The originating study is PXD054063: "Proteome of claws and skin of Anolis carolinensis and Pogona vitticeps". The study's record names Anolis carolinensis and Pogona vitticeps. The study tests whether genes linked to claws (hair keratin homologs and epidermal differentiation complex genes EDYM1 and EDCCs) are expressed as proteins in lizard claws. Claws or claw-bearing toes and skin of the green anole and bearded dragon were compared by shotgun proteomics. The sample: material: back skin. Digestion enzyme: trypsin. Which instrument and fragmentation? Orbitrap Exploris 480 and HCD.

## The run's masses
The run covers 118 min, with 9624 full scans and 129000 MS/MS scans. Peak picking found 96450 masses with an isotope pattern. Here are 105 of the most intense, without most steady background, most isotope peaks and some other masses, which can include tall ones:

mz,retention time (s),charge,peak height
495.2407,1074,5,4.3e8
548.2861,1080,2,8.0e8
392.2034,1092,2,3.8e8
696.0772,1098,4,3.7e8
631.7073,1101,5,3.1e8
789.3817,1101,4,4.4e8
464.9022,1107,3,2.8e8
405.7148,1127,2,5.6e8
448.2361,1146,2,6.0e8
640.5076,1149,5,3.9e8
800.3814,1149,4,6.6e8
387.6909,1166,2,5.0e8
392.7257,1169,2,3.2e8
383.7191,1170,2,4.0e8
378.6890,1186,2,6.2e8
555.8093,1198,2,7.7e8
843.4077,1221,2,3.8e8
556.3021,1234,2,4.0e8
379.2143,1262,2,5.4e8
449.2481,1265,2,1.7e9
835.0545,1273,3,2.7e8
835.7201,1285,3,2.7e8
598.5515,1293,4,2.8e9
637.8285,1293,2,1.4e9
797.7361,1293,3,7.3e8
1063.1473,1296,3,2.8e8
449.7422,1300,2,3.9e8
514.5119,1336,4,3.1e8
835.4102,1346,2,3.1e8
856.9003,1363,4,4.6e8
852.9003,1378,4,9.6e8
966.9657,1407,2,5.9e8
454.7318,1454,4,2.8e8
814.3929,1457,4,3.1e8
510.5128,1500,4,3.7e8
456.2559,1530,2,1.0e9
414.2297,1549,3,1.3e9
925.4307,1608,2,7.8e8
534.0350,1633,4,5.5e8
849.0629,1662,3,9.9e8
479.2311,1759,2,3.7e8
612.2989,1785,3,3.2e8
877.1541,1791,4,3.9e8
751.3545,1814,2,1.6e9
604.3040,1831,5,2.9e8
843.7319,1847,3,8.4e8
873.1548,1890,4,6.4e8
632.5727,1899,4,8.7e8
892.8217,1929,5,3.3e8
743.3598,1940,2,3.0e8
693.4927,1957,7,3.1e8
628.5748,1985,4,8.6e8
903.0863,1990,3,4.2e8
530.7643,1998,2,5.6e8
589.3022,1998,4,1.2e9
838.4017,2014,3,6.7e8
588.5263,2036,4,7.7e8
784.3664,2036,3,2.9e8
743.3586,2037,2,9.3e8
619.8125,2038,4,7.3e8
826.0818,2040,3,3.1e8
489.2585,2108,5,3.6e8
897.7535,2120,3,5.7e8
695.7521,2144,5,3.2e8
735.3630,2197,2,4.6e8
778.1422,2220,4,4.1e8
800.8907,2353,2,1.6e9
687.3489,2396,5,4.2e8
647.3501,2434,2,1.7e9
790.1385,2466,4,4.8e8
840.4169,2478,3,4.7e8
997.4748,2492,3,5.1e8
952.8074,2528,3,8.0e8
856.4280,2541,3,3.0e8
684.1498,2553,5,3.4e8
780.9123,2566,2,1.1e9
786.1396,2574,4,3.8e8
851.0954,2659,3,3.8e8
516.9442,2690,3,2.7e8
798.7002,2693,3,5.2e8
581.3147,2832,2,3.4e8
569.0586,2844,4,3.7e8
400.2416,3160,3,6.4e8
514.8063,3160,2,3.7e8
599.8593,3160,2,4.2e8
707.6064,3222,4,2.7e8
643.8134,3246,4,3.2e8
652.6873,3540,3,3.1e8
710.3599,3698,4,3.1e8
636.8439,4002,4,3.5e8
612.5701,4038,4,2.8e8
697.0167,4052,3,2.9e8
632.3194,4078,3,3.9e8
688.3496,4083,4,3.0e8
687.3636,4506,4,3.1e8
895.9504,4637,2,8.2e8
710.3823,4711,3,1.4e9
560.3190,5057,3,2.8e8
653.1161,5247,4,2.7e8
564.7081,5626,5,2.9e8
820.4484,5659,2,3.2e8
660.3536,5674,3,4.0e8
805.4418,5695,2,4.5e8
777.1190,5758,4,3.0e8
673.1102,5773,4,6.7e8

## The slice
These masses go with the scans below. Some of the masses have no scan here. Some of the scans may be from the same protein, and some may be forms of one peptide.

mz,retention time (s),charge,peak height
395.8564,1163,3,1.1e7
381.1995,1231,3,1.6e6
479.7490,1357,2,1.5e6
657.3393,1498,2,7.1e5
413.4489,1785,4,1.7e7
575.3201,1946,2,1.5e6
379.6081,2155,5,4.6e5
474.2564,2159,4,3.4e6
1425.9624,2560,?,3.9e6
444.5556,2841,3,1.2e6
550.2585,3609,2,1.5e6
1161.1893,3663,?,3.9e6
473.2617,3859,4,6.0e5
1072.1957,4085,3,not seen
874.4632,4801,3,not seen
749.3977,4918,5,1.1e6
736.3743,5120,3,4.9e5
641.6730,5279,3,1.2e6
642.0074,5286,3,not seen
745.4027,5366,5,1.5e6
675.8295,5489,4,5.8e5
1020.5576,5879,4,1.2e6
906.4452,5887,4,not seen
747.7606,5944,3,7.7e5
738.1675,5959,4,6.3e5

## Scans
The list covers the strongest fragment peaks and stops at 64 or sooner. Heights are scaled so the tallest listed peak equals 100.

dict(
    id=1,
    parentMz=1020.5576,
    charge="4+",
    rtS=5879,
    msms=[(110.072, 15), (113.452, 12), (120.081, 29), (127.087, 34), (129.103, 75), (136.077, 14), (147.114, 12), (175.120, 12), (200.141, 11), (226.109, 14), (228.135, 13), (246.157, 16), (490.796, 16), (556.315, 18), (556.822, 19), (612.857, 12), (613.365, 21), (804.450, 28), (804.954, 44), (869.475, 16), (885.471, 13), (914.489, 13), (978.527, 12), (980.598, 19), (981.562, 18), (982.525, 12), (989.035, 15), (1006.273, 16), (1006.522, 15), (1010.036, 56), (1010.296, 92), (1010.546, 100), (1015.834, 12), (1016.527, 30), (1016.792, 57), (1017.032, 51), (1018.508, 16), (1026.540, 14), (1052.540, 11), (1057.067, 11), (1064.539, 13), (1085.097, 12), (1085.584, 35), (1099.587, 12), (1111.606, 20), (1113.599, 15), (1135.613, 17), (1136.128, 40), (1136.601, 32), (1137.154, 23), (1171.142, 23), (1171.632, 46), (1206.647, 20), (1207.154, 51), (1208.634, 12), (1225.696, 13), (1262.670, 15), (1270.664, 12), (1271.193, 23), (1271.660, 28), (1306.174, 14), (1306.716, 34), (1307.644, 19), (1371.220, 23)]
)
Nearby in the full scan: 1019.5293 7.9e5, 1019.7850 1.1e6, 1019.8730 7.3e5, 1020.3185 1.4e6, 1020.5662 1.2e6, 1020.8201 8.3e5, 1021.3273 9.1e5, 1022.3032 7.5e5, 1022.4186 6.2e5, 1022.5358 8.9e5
Candidate: NLLKPETALMLLEAQAATGYIIDPVRN[Deamidated]EKLPAEEAVR isolated at M+1 - favoured, 70%; alternatively NLLKPETALMLLEAQ[Deamidated]AATGYIIDPVRNEKLPAEEAVR isolated at M+1 - outside chance, 15%; alternatively something unlisted - outside chance, 15%
Fragment matches for the leading candidate:
ion	m/z
imm. Y	136.077
y1	175.120
a2	200.141
b2	228.135
b9 2+	490.796
b10 2+	556.315
b10 2+ iso1	556.822
b11 2+	612.857
y14 2+	804.954
y25 3+	914.489
y18 2+	1057.067
y19 2+	1085.584
b10	1111.606
b31 3+	1135.613
y21 2+	1171.632
y22 2+	1207.154
y23-NH3 2+	1262.670
y23 2+	1271.193
y25 2+	1371.220

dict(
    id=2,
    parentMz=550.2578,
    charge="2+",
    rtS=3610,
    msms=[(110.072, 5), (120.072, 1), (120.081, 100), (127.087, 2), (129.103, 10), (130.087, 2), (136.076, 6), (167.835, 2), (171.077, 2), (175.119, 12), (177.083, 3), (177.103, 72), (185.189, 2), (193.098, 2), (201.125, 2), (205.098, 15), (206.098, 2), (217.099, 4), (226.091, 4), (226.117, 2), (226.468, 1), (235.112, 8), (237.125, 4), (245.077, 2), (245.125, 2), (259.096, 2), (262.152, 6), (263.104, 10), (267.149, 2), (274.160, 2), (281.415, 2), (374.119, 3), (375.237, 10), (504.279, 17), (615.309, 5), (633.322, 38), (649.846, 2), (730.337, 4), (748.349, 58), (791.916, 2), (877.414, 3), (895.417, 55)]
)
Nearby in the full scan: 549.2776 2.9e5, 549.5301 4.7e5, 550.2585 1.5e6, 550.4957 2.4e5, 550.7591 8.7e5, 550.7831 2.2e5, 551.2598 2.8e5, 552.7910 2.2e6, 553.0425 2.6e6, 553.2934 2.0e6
Candidate: GFFDEEISR - secure, 99%
Fragment matches:
ion	m/z
imm. F	120.081
y1	175.119
a2	177.103
internal IS	201.125
b2	205.098
internal DE	245.077
y2-NH3	245.125
y2	262.152
internal FD	263.104
internal DEE	374.119
y3	375.237
y4	504.279
y5-H2O	615.309
y5	633.322
y6-H2O	730.337
y6	748.349
y7-H2O	877.414
y7	895.417

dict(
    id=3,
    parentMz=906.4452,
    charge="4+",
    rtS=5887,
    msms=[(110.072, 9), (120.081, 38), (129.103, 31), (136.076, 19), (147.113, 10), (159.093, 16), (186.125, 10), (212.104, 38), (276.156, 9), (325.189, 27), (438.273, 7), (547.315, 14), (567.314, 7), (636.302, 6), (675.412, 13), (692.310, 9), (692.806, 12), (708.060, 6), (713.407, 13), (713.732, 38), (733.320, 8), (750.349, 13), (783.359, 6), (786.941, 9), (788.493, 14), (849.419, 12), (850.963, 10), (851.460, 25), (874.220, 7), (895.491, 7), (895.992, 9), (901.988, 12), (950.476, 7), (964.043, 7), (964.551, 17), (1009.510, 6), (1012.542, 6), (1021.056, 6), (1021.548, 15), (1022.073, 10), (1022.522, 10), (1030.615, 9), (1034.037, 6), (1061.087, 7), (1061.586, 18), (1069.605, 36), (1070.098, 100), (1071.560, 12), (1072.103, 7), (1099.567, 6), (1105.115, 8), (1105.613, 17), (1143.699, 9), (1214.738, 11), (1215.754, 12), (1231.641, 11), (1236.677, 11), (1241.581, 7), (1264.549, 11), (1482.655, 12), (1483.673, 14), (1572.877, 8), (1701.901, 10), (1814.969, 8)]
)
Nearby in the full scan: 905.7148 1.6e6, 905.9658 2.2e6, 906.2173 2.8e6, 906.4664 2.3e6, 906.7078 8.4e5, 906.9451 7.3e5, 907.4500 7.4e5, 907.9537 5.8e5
Candidate: FQHNNAATEDLWESLEYASGKPIAAVMNTWTK - uncertain, 60%; alternatively something unlisted - uncertain, 40%
Fragment matches:
ion	m/z
imm. H	110.072
imm. F	120.081
y1-H2O	129.103
imm. Y	136.076
y1	147.113
imm. W	159.093
b7	783.359
y8	950.476
y19 2+	1034.037
y11	1231.641

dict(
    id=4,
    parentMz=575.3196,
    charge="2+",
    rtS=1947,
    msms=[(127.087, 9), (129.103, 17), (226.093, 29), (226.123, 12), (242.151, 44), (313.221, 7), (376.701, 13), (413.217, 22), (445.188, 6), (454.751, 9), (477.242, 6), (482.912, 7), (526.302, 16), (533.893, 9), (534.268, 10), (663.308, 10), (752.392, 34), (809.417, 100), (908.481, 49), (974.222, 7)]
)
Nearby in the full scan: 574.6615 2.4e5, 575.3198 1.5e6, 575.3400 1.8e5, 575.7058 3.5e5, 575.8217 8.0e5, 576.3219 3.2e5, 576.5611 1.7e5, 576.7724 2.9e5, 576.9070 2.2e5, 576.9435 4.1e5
Candidate: AGIVGPELHEK - secure, 99%
Fragment matches:
ion	m/z
y1-H2O	129.103
b3	242.151
y6 2+	376.701
y3	413.217
y8 2+	454.751
y4	526.302
y6	752.392
y7	809.417
y8	908.481

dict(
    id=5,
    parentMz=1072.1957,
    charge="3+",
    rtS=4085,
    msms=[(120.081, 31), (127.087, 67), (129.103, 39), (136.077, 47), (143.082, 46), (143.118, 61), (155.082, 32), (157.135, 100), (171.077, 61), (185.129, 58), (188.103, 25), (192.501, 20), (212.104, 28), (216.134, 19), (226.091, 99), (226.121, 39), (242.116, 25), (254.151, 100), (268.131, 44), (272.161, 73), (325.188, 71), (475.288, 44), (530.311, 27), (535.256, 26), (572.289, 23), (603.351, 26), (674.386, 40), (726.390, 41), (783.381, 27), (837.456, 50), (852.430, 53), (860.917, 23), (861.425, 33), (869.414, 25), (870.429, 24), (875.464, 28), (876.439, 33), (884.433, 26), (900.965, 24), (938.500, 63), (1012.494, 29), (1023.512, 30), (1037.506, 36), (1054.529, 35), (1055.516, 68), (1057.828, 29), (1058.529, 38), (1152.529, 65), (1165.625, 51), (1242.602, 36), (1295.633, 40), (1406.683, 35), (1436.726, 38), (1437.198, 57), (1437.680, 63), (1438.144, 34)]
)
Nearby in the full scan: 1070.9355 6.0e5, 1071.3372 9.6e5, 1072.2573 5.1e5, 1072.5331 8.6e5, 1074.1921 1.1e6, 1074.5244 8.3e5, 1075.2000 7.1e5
Candidate: ALSAPADDAKLYYDPNSQENLTYAQLQSK - probable, 90%
Fragment matches:
ion	m/z
y1-H2O	129.103
imm. Y	136.077
a2	157.135
b2	185.129
y2-H2O	216.134
b3-H2O	254.151
b3	272.161
b4-H2O	325.188
y4	475.288
y5	603.351
y6	674.386
y7	837.456
y15-NH3 2+	852.430
y8	938.500
y10	1165.625

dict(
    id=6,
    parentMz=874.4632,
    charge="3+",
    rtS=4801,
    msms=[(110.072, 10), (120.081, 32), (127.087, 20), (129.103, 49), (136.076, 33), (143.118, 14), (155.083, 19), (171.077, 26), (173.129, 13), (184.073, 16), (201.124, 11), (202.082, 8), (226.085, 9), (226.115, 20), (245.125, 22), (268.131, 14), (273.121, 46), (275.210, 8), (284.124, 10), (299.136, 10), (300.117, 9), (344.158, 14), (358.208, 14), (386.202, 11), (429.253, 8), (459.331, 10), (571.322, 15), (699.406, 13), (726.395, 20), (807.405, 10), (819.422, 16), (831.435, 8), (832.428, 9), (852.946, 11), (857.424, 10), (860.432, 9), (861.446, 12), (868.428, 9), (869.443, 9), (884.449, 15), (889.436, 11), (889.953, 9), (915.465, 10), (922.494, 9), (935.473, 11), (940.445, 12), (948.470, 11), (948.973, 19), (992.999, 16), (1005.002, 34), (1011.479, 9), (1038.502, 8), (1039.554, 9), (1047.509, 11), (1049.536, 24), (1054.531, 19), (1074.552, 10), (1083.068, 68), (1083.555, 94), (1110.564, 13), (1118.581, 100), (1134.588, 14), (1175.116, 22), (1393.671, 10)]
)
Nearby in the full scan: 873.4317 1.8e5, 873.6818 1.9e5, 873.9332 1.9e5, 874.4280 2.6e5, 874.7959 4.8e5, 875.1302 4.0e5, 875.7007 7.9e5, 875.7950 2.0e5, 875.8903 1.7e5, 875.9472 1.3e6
Candidate: GSGAIAGVLEESSGQRWSFQDALKK - probable, 90%
Fragment matches:
ion	m/z
imm. F	120.081
y1-H2O	129.103
b3-H2O	184.073
b3	202.082
a4	245.125
b4	273.121
y2	275.210
a5	358.208
b5	386.202
y4	459.331
y14 2+	819.422
p-H2O 3+	868.428
y16 2+	948.470
y16 2+ iso1	948.973
y17 2+	1005.002
y18 2+	1054.531
y19-NH3 2+	1074.552
y19 2+	1083.068
y20 2+	1118.581
y21 2+	1175.116

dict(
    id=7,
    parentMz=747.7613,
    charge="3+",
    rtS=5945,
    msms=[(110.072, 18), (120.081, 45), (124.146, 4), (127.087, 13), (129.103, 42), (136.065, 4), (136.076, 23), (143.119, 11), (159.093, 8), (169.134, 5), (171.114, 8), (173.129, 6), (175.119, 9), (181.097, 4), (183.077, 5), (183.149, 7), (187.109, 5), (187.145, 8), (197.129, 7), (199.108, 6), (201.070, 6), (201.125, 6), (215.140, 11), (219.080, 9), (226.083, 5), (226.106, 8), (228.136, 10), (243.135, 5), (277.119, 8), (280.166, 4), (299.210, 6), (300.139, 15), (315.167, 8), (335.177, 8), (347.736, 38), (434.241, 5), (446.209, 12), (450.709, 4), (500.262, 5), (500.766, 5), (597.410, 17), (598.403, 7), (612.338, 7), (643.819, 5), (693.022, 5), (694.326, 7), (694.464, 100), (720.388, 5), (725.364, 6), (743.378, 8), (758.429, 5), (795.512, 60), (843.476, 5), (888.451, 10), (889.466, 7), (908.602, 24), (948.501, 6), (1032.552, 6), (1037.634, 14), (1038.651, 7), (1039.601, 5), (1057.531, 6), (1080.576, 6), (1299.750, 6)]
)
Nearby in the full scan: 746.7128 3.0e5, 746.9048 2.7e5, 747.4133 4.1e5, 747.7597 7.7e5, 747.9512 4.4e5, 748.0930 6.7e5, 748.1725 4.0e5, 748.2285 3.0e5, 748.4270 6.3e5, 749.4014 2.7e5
Candidate: MSVQPTVSLGGFEITPPVILR - probable, 90%
Fragment matches:
ion	m/z
imm. F	120.081
internal LG-CO	143.119
internal PV-CO	169.134
internal LG	171.114
internal TV-CO	173.129
y1	175.119
internal PT-H2O	181.097
internal SV	187.109
internal IT-CO	187.145
internal PV	197.129
internal PT	199.108
b2-H2O	201.070
internal TV	201.125
internal IT	215.140
b2	219.080
internal VQ	228.136
internal EI	243.135
internal FE	277.119
y5 2+	299.210
b3-H2O	300.139
internal SVQ	315.167
y6 2+	347.736
b4	446.209
y5	597.410
y6	694.464
b7-H2O	725.364
b7	743.378
y7	795.512
y8	908.602
y9	1037.634
b11	1057.531

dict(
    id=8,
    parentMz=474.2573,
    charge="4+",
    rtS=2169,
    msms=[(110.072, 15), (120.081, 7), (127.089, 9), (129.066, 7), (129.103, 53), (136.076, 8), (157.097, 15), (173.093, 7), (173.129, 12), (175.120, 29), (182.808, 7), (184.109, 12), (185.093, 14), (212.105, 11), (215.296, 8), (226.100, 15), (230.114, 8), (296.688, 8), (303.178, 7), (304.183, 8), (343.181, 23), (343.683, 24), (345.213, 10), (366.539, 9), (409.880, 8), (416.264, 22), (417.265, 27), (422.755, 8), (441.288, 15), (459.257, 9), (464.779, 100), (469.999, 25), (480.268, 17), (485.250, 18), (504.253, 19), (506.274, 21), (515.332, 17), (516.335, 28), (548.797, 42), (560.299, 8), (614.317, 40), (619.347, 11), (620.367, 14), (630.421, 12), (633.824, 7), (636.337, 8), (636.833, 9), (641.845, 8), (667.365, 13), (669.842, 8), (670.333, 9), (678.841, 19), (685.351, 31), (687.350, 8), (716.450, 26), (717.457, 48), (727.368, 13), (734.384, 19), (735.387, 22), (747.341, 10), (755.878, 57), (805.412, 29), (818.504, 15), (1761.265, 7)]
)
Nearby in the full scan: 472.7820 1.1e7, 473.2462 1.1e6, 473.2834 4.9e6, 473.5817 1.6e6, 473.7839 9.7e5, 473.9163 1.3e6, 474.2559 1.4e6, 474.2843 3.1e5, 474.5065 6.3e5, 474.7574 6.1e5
Candidate: KGVVGPEMHDRLLSAER - secure, 99%
Fragment matches:
ion	m/z
imm. H	110.072
y1	175.120
y10 3+	409.880
y7 2+	422.755
b5	441.288
p-NH3 4+	469.999
y8 2+	480.268
y12 3+	485.250
y13 3+	504.253
y9 2+	548.797
y10 2+	614.317
y11-H2O 2+	669.842
y11-NH3 2+	670.333
y11 2+	678.841
y12 2+	727.368
y13 2+	755.878
y14 2+	805.412

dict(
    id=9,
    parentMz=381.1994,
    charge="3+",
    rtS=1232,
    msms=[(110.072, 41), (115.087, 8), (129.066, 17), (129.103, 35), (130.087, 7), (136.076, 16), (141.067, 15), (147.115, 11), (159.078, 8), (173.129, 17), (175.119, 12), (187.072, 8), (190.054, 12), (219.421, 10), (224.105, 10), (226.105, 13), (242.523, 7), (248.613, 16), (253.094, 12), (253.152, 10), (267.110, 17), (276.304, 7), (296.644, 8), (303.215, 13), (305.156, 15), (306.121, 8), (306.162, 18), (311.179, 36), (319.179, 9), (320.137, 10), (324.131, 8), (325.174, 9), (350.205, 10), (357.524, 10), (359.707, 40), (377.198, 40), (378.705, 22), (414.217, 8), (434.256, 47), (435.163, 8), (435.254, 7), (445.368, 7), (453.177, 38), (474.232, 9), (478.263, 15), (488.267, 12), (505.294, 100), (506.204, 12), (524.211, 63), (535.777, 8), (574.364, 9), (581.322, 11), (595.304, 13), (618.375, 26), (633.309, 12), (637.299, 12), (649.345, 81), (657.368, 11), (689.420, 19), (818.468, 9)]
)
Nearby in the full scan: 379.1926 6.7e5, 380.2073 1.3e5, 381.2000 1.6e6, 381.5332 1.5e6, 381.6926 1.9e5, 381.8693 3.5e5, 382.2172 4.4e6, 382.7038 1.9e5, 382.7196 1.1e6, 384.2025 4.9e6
Candidate: ADHEALAMRK - secure, 99%
Fragment matches:
ion	m/z
imm. H	110.072
y1-H2O	129.103
y1-NH3	130.087
y1	147.115
a2	159.078
b2	187.072
internal DH	253.094
y4 2+	253.152
internal HE	267.110
y2	303.215
b3-H2O	306.121
y8 3+	319.179
b3	324.131
y3	434.256
b4-H2O	435.163
b4	453.177
y8 2+	478.263
y4-NH3	488.267
y4	505.294
b5-H2O	506.204
b5	524.211
y9 2+	535.777
y5	618.375
b6	637.299
y6	689.420
y7	818.468

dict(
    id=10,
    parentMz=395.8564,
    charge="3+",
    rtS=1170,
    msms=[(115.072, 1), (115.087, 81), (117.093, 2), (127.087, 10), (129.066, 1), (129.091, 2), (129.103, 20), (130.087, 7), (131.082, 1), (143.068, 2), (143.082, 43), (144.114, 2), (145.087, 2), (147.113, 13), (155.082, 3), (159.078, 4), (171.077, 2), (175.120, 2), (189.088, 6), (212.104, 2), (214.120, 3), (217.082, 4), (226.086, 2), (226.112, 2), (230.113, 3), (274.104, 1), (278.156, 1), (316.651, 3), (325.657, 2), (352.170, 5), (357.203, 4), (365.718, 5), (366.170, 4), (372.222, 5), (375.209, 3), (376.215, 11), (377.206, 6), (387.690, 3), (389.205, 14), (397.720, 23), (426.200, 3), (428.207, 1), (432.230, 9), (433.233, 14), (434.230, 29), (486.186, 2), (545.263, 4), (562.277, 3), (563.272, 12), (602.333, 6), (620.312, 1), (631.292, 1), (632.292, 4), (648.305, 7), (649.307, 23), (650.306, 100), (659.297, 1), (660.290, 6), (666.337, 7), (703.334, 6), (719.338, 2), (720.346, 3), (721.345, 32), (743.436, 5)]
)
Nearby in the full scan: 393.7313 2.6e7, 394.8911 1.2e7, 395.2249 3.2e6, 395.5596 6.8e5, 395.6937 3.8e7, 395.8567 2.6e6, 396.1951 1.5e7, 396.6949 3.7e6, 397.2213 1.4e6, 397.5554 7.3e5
Candidate: unassigned
A peptide near this m/z would explain some peaks: AASEGPMK (2+, m/z 395.69): b2 143.082, y1 147.113, b3 230.113, y3 375.209, y4 432.230, y6 648.305, y7 719.338

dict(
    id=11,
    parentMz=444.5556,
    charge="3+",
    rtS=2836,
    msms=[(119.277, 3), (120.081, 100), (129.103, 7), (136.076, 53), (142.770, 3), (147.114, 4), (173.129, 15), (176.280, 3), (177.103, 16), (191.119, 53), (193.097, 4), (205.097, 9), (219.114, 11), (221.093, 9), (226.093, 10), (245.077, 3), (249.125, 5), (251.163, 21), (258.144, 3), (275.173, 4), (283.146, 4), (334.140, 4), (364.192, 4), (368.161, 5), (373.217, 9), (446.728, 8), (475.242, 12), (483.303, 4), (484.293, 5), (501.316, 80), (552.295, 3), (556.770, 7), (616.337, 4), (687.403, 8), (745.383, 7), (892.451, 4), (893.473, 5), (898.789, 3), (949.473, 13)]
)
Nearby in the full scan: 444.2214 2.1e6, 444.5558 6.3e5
Candidate: AFYGFEDPRTK isolated at M+1 - secure, 99%
Fragment matches:
ion	m/z
imm. F	120.081
y1-H2O	129.103
imm. Y	136.076
y1	147.114
internal GF-CO	177.103
a2	191.119
internal YG-CO	193.097
internal GF	205.097
b2	219.114
internal YG	221.093
internal ED	245.077
y4 2+	251.163
internal GFE	334.140
y6-H2O 2+	364.192
internal FYG	368.161
y7 2+	446.728
y8 2+	475.242
y4-H2O	483.303
y4-NH3	484.293
y4	501.316
y9 2+	556.770
y5	616.337
y6	745.383
y7	892.451
y8	949.473

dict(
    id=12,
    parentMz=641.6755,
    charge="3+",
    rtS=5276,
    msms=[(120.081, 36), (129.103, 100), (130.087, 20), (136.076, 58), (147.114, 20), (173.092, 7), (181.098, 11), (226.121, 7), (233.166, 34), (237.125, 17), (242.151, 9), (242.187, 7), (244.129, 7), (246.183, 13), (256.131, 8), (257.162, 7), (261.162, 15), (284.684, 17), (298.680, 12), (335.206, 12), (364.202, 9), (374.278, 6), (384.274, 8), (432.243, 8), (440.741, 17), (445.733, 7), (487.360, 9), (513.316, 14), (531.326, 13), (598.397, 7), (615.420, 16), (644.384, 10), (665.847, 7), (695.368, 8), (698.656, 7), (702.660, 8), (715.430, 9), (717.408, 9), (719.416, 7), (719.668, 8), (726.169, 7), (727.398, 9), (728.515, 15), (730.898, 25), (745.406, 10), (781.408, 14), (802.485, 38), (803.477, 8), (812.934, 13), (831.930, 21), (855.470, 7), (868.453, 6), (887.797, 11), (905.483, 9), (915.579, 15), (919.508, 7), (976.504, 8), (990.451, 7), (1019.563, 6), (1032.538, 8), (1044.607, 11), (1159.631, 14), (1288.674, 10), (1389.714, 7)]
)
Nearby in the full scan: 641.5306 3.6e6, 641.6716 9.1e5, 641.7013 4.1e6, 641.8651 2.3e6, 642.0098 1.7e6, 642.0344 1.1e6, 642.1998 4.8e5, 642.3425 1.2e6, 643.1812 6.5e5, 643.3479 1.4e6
Candidate: LFTTATEDEISALVERK - secure, 99%
Fragment matches:
ion	m/z
imm. F	120.081
y1-H2O	129.103
y1-NH3	130.087
y1	147.114
a2	233.166
y4-H2O 2+	257.162
b2	261.162
y4-H2O	513.316
y4	531.326
y12 2+	695.368
y14 2+	781.408
y7	802.485
y15 2+	831.930
y16 2+	905.483
y8	915.579
b9-H2O	990.451
y9	1044.607
y10	1159.631
y11	1288.674
y12	1389.714

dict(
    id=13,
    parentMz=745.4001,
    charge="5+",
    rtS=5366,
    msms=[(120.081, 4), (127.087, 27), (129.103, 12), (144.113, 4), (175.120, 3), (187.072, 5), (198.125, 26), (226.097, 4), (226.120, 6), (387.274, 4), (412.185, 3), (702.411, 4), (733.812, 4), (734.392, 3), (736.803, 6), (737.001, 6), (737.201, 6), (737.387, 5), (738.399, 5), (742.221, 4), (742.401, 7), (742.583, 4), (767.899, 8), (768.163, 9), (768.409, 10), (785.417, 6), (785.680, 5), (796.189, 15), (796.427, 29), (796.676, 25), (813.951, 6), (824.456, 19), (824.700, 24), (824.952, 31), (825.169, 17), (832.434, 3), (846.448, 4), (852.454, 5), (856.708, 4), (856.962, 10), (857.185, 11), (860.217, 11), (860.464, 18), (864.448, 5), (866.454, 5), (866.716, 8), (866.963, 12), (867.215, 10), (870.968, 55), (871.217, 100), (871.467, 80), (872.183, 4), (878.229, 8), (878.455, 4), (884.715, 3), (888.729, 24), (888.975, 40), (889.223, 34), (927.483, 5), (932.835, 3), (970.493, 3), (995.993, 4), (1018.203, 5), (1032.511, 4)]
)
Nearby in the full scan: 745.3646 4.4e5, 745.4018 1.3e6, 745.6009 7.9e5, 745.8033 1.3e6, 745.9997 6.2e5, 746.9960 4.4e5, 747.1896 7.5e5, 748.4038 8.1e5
Candidate: not identified

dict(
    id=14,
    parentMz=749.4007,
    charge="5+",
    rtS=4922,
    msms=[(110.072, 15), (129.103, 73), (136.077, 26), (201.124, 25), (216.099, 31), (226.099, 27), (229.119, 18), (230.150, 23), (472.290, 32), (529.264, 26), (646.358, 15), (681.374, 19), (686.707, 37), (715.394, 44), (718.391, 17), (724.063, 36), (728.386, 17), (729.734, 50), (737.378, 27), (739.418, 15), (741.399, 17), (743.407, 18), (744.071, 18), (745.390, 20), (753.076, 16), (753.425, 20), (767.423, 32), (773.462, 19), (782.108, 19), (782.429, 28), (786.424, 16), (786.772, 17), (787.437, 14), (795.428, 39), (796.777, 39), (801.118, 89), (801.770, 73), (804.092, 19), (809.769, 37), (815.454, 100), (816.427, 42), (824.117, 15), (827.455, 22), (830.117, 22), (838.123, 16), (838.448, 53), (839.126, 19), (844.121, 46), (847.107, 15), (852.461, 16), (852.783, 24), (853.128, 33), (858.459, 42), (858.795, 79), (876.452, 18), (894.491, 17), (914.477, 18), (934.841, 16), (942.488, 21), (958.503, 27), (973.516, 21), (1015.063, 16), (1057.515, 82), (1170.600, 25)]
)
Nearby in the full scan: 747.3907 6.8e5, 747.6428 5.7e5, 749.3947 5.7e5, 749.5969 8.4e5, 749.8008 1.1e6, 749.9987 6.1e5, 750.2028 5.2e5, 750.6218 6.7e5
Candidate: none found

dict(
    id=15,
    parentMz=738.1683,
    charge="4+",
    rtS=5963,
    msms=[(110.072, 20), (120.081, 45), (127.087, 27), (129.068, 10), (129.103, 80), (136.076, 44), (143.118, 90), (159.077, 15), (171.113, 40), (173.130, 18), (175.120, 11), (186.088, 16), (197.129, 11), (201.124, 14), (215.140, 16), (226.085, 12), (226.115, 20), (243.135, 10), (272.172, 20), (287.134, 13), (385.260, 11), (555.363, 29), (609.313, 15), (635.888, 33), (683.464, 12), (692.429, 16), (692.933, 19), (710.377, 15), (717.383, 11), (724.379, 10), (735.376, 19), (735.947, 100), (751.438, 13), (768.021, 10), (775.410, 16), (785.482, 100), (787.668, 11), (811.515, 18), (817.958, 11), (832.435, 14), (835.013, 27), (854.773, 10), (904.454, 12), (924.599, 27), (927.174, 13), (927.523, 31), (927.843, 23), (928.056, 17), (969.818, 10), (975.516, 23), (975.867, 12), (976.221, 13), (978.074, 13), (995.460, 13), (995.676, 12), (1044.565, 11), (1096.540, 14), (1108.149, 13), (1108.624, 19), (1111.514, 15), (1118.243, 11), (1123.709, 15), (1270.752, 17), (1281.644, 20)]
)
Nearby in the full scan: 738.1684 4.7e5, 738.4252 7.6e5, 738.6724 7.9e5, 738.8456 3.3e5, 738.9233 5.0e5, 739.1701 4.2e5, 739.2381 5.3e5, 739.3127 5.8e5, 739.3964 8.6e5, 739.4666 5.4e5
Candidate: AVTGYKDPYTGQVVSLFQALQKGLLPR - secure, 99%
Fragment matches:
ion	m/z
imm. F	120.081
imm. Y	136.076
a2	143.118
internal TG	159.077
b2	171.113
internal VT-CO	173.130
y1	175.120
internal GQ	186.088
internal VT	201.124
y2	272.172
internal TGQ	287.134
y3	385.260
y5	555.363
y11 2+	635.888
y6	683.464
y12 2+	692.429
y12 2+ iso1	692.933
b7	735.376
y13 2+	735.947
y14 2+	785.482
y7	811.515
b8	832.435
y15 2+	835.013
y8	924.599
y25 3+	927.174
y18 2+	978.074
b10	1096.540
y20 2+	1108.149
y10	1123.709
y11	1270.752

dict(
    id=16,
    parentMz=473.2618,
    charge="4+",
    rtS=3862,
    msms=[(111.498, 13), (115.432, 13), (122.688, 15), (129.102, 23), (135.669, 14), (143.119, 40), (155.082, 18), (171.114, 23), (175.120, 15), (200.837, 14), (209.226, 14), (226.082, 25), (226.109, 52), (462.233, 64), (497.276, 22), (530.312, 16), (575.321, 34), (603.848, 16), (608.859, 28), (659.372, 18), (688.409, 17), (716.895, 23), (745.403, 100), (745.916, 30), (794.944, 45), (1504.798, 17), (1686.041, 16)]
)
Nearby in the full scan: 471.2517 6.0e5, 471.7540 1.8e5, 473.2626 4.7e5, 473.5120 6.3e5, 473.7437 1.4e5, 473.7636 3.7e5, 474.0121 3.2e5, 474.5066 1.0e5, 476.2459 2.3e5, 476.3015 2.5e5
Candidate: MGIVGPEFKDKLLSAER - secure, 99%
Fragment matches:
ion	m/z
internal GI-CO	143.119
internal GP	155.082
internal GI	171.114
y1	175.120
y4	462.233
y13 3+	497.276
y9 2+	530.312
y5	575.321
y10 2+	603.848
y11-H2O 2+	659.372
y6	688.409
y12 2+	716.895
y13 2+	745.403
y14 2+	794.944

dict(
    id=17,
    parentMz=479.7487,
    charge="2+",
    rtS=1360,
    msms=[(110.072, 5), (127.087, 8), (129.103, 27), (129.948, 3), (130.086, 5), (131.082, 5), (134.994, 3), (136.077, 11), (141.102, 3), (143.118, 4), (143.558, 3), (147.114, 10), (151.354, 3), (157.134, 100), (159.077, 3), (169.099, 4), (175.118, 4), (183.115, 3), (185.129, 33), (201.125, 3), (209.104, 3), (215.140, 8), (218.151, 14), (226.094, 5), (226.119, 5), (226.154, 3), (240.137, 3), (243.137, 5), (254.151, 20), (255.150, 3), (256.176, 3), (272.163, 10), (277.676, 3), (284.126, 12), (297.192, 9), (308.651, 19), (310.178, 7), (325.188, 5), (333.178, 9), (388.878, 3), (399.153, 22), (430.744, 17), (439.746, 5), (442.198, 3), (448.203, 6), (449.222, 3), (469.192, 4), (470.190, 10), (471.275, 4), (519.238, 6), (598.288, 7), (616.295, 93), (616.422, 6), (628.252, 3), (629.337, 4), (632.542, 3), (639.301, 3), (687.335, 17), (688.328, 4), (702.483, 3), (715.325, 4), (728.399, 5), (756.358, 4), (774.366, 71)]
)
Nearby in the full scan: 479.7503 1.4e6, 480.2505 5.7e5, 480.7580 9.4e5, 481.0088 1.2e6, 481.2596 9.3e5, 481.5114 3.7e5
Candidate: ALSAPADDAK - secure, 99%
Fragment matches:
ion	m/z
y1-H2O	129.103
y1-NH3	130.086
internal SA-CO	131.082
internal AP-CO	141.102
y1	147.114
a2	157.134
internal SA	159.077
internal AP	169.099
b2	185.129
y2-NH3	201.125
y2	218.151
internal APA	240.137
b3-H2O	254.151
b3	272.163
internal PAD	284.126
y6 2+	308.651
b4-H2O	325.188
y3	333.178
internal PADD	399.153
y4	448.203
internal PADDA	470.190
y5	519.238
y6-H2O	598.288
y6	616.295
y7	687.335
y8-H2O	756.358
y8	774.366

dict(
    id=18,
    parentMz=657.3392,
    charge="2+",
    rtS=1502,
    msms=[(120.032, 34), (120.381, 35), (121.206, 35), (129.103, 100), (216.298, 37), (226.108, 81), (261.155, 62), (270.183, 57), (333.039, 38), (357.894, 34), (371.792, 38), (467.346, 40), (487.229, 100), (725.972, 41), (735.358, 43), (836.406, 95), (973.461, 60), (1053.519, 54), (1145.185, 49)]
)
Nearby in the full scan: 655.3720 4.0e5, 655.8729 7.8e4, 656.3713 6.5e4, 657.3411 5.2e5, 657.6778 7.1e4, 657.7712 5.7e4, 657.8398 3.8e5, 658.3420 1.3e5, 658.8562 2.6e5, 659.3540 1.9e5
Candidate: GVLAHTSNIC[Carbamidomethyl]NK - probable, 90%
Fragment matches:
ion	m/z
a2	129.103
y2	261.155
b3	270.183
y8 2+	487.229
y6	735.358
y7	836.406
y8	973.461
b10	1053.519

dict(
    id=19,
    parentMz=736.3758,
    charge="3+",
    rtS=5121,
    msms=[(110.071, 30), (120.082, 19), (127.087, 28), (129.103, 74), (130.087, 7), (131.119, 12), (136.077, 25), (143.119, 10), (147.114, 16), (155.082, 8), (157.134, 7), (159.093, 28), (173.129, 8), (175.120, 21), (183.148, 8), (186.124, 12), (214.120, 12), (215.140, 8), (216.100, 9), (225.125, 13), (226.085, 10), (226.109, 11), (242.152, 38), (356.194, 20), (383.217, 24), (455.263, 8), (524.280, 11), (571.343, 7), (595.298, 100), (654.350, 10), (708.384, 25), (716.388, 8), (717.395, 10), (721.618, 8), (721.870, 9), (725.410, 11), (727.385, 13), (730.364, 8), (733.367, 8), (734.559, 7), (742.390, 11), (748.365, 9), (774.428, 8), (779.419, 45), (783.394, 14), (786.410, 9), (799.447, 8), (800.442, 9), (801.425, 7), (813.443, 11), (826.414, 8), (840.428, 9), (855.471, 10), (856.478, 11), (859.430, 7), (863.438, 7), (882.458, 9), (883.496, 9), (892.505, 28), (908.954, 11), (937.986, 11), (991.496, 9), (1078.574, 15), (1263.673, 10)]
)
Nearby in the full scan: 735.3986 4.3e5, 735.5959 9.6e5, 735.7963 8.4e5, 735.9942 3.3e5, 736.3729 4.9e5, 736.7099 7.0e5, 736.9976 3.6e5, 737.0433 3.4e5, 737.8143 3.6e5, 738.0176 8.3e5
Candidate: IQNVAGETMGQWLAIPDHAR - secure, 99%
Fragment matches:
ion	m/z
imm. H	110.071
imm. W	159.093
y1	175.120
internal NV-CO	186.124
internal NV	214.120
b2-NH3	225.125
b2	242.152
b3	356.194
y3	383.217
b4	455.263
y5	595.298
y6	708.384
p-H2O 3+	730.364
y7	779.419
y8	892.505
y9	1078.574
y11	1263.673

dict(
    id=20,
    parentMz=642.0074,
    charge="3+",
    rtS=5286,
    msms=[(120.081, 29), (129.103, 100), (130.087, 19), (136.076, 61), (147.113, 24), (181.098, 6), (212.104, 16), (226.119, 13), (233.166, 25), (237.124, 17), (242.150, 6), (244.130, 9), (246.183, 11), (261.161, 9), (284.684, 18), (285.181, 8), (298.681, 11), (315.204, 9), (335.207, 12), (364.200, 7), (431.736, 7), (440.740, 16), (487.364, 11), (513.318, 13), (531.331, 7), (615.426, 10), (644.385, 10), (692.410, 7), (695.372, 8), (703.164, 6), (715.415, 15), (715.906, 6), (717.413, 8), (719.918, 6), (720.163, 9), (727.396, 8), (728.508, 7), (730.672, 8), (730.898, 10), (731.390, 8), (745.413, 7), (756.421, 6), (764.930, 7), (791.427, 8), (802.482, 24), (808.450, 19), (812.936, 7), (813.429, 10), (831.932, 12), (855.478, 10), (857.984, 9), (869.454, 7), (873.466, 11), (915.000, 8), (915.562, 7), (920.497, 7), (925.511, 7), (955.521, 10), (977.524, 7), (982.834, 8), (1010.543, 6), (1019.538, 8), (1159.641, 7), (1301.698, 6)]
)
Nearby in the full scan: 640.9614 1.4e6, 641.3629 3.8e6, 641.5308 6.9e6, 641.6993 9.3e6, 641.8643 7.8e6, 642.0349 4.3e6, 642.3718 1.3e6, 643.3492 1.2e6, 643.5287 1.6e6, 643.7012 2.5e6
Candidate: LFTTATEDEISALVERK isolated at M+1 - probable, 90%
Fragment matches:
ion	m/z
imm. F	120.081
y1-H2O	129.103
y1-NH3	130.087
y1	147.113
a2	233.166
b2	261.161
y4-H2O	513.318
y4	531.331
y12 2+	695.372
y7	802.482
y15 2+	831.932
y8	915.562
y10	1159.641

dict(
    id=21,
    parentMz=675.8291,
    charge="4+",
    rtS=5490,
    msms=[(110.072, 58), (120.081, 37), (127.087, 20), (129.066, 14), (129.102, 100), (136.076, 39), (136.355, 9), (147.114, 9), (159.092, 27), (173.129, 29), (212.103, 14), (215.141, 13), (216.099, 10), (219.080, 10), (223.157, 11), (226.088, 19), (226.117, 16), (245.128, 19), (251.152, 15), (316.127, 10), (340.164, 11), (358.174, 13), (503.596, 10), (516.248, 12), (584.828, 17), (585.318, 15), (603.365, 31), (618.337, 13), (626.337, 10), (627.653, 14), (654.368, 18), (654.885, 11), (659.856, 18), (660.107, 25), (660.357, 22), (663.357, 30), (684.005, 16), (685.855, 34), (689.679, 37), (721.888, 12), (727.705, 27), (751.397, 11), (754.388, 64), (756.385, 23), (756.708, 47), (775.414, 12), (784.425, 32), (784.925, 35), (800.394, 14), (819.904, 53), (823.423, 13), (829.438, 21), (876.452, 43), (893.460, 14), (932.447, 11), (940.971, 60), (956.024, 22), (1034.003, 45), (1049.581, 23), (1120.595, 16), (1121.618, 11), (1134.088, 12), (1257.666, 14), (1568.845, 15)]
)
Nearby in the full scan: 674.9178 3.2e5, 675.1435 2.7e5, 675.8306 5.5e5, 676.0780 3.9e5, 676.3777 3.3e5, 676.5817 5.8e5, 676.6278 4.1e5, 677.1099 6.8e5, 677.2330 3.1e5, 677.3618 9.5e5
Candidate: AGSSMSLWEIMHSDLIPEEQRQR - probable, 90%
Fragment matches:
ion	m/z
imm. H	110.072
b2	129.066
imm. W	159.092
b3	216.099
internal SLWE	516.248
y9 2+	584.828
y15 3+	627.653
y11 2+	685.855
y16 3+	689.679
y12 2+	754.388
y18 3+	756.385
y13 2+	819.904
y14 2+	876.452
y15-NH3 2+	932.447
y15 2+	940.971
y16 2+	1034.003
y18 2+	1134.088

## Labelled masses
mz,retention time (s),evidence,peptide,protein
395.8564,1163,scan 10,no label,-
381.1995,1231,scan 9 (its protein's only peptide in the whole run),ADHEALAMRK,BCAP31 (rests on one peptide)
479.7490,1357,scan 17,ALSAPADDAK,PLEC
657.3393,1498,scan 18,GVLAHTSNIC[Carbamidomethyl]NK,Vitamin D-binding protein (A0ABM5GKK9)
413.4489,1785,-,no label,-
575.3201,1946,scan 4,AGIVGPELHEK,PLEC
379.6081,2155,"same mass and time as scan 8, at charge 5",KGVVGPEMHDRLLSAER,PLEC
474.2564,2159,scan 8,KGVVGPEMHDRLLSAER,PLEC
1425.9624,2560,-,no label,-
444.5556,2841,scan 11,AFYGFEDPRTK isolated at M+1,PLEC
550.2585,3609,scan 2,GFFDEEISR,PLEC
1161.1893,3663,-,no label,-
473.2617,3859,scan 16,MGIVGPEFKDKLLSAER,PLEC
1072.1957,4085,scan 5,ALSAPADDAKLYYDPNSQENLTYAQLQSK,PLEC
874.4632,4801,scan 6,GSGAIAGVLEESSGQRWSFQDALKK,PLEC
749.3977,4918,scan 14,no label,-
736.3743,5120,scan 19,IQNVAGETMGQWLAIPDHAR,ECI1
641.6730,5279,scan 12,LFTTATEDEISALVERK,Vitamin D-binding protein (A0ABM5GKK9)
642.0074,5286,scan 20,LFTTATEDEISALVERK isolated at M+1,Vitamin D-binding protein (A0ABM5GKK9)
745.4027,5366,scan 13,no label,-
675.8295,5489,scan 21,AGSSMSLWEIMHSDLIPEEQRQR,PLEC
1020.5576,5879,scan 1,NLLKPETALMLLEAQAATGYIIDPVRN[Deamidated]EKLPAEEAVR isolated at M+1 (uncertain),PLEC
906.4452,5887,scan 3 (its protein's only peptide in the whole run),FQHNNAATEDLWESLEYASGKPIAAVMNTWTK (uncertain),"NPEPPS, if the peptide is right (rests on one peptide)"
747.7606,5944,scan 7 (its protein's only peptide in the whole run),MSVQPTVSLGGFEITPPVILR,NPM1 (rests on one peptide)
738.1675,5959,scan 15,AVTGYKDPYTGQVVSLFQALQKGLLPR,PLEC

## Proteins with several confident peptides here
- Scans 1, 2, 4, 5, 6, 8, 11, 15, 16, 17 and 21: 11 peptides of Plectin isoform X1 (PLEC, A0A6J0ULI9). These scans cover residues 3179-3251, 3258-3284, 3327-3355, 3649-3657, 3737-3759, 3906-3922, 4149-4165 and 4511-4521 of its 4731 residues.
- Scans 12, 18 and 20: 2 peptides of Vitamin D-binding protein (GC, A0ABM5GKK9). These scans cover residues 279-290 and 432-448 of its 485 residues.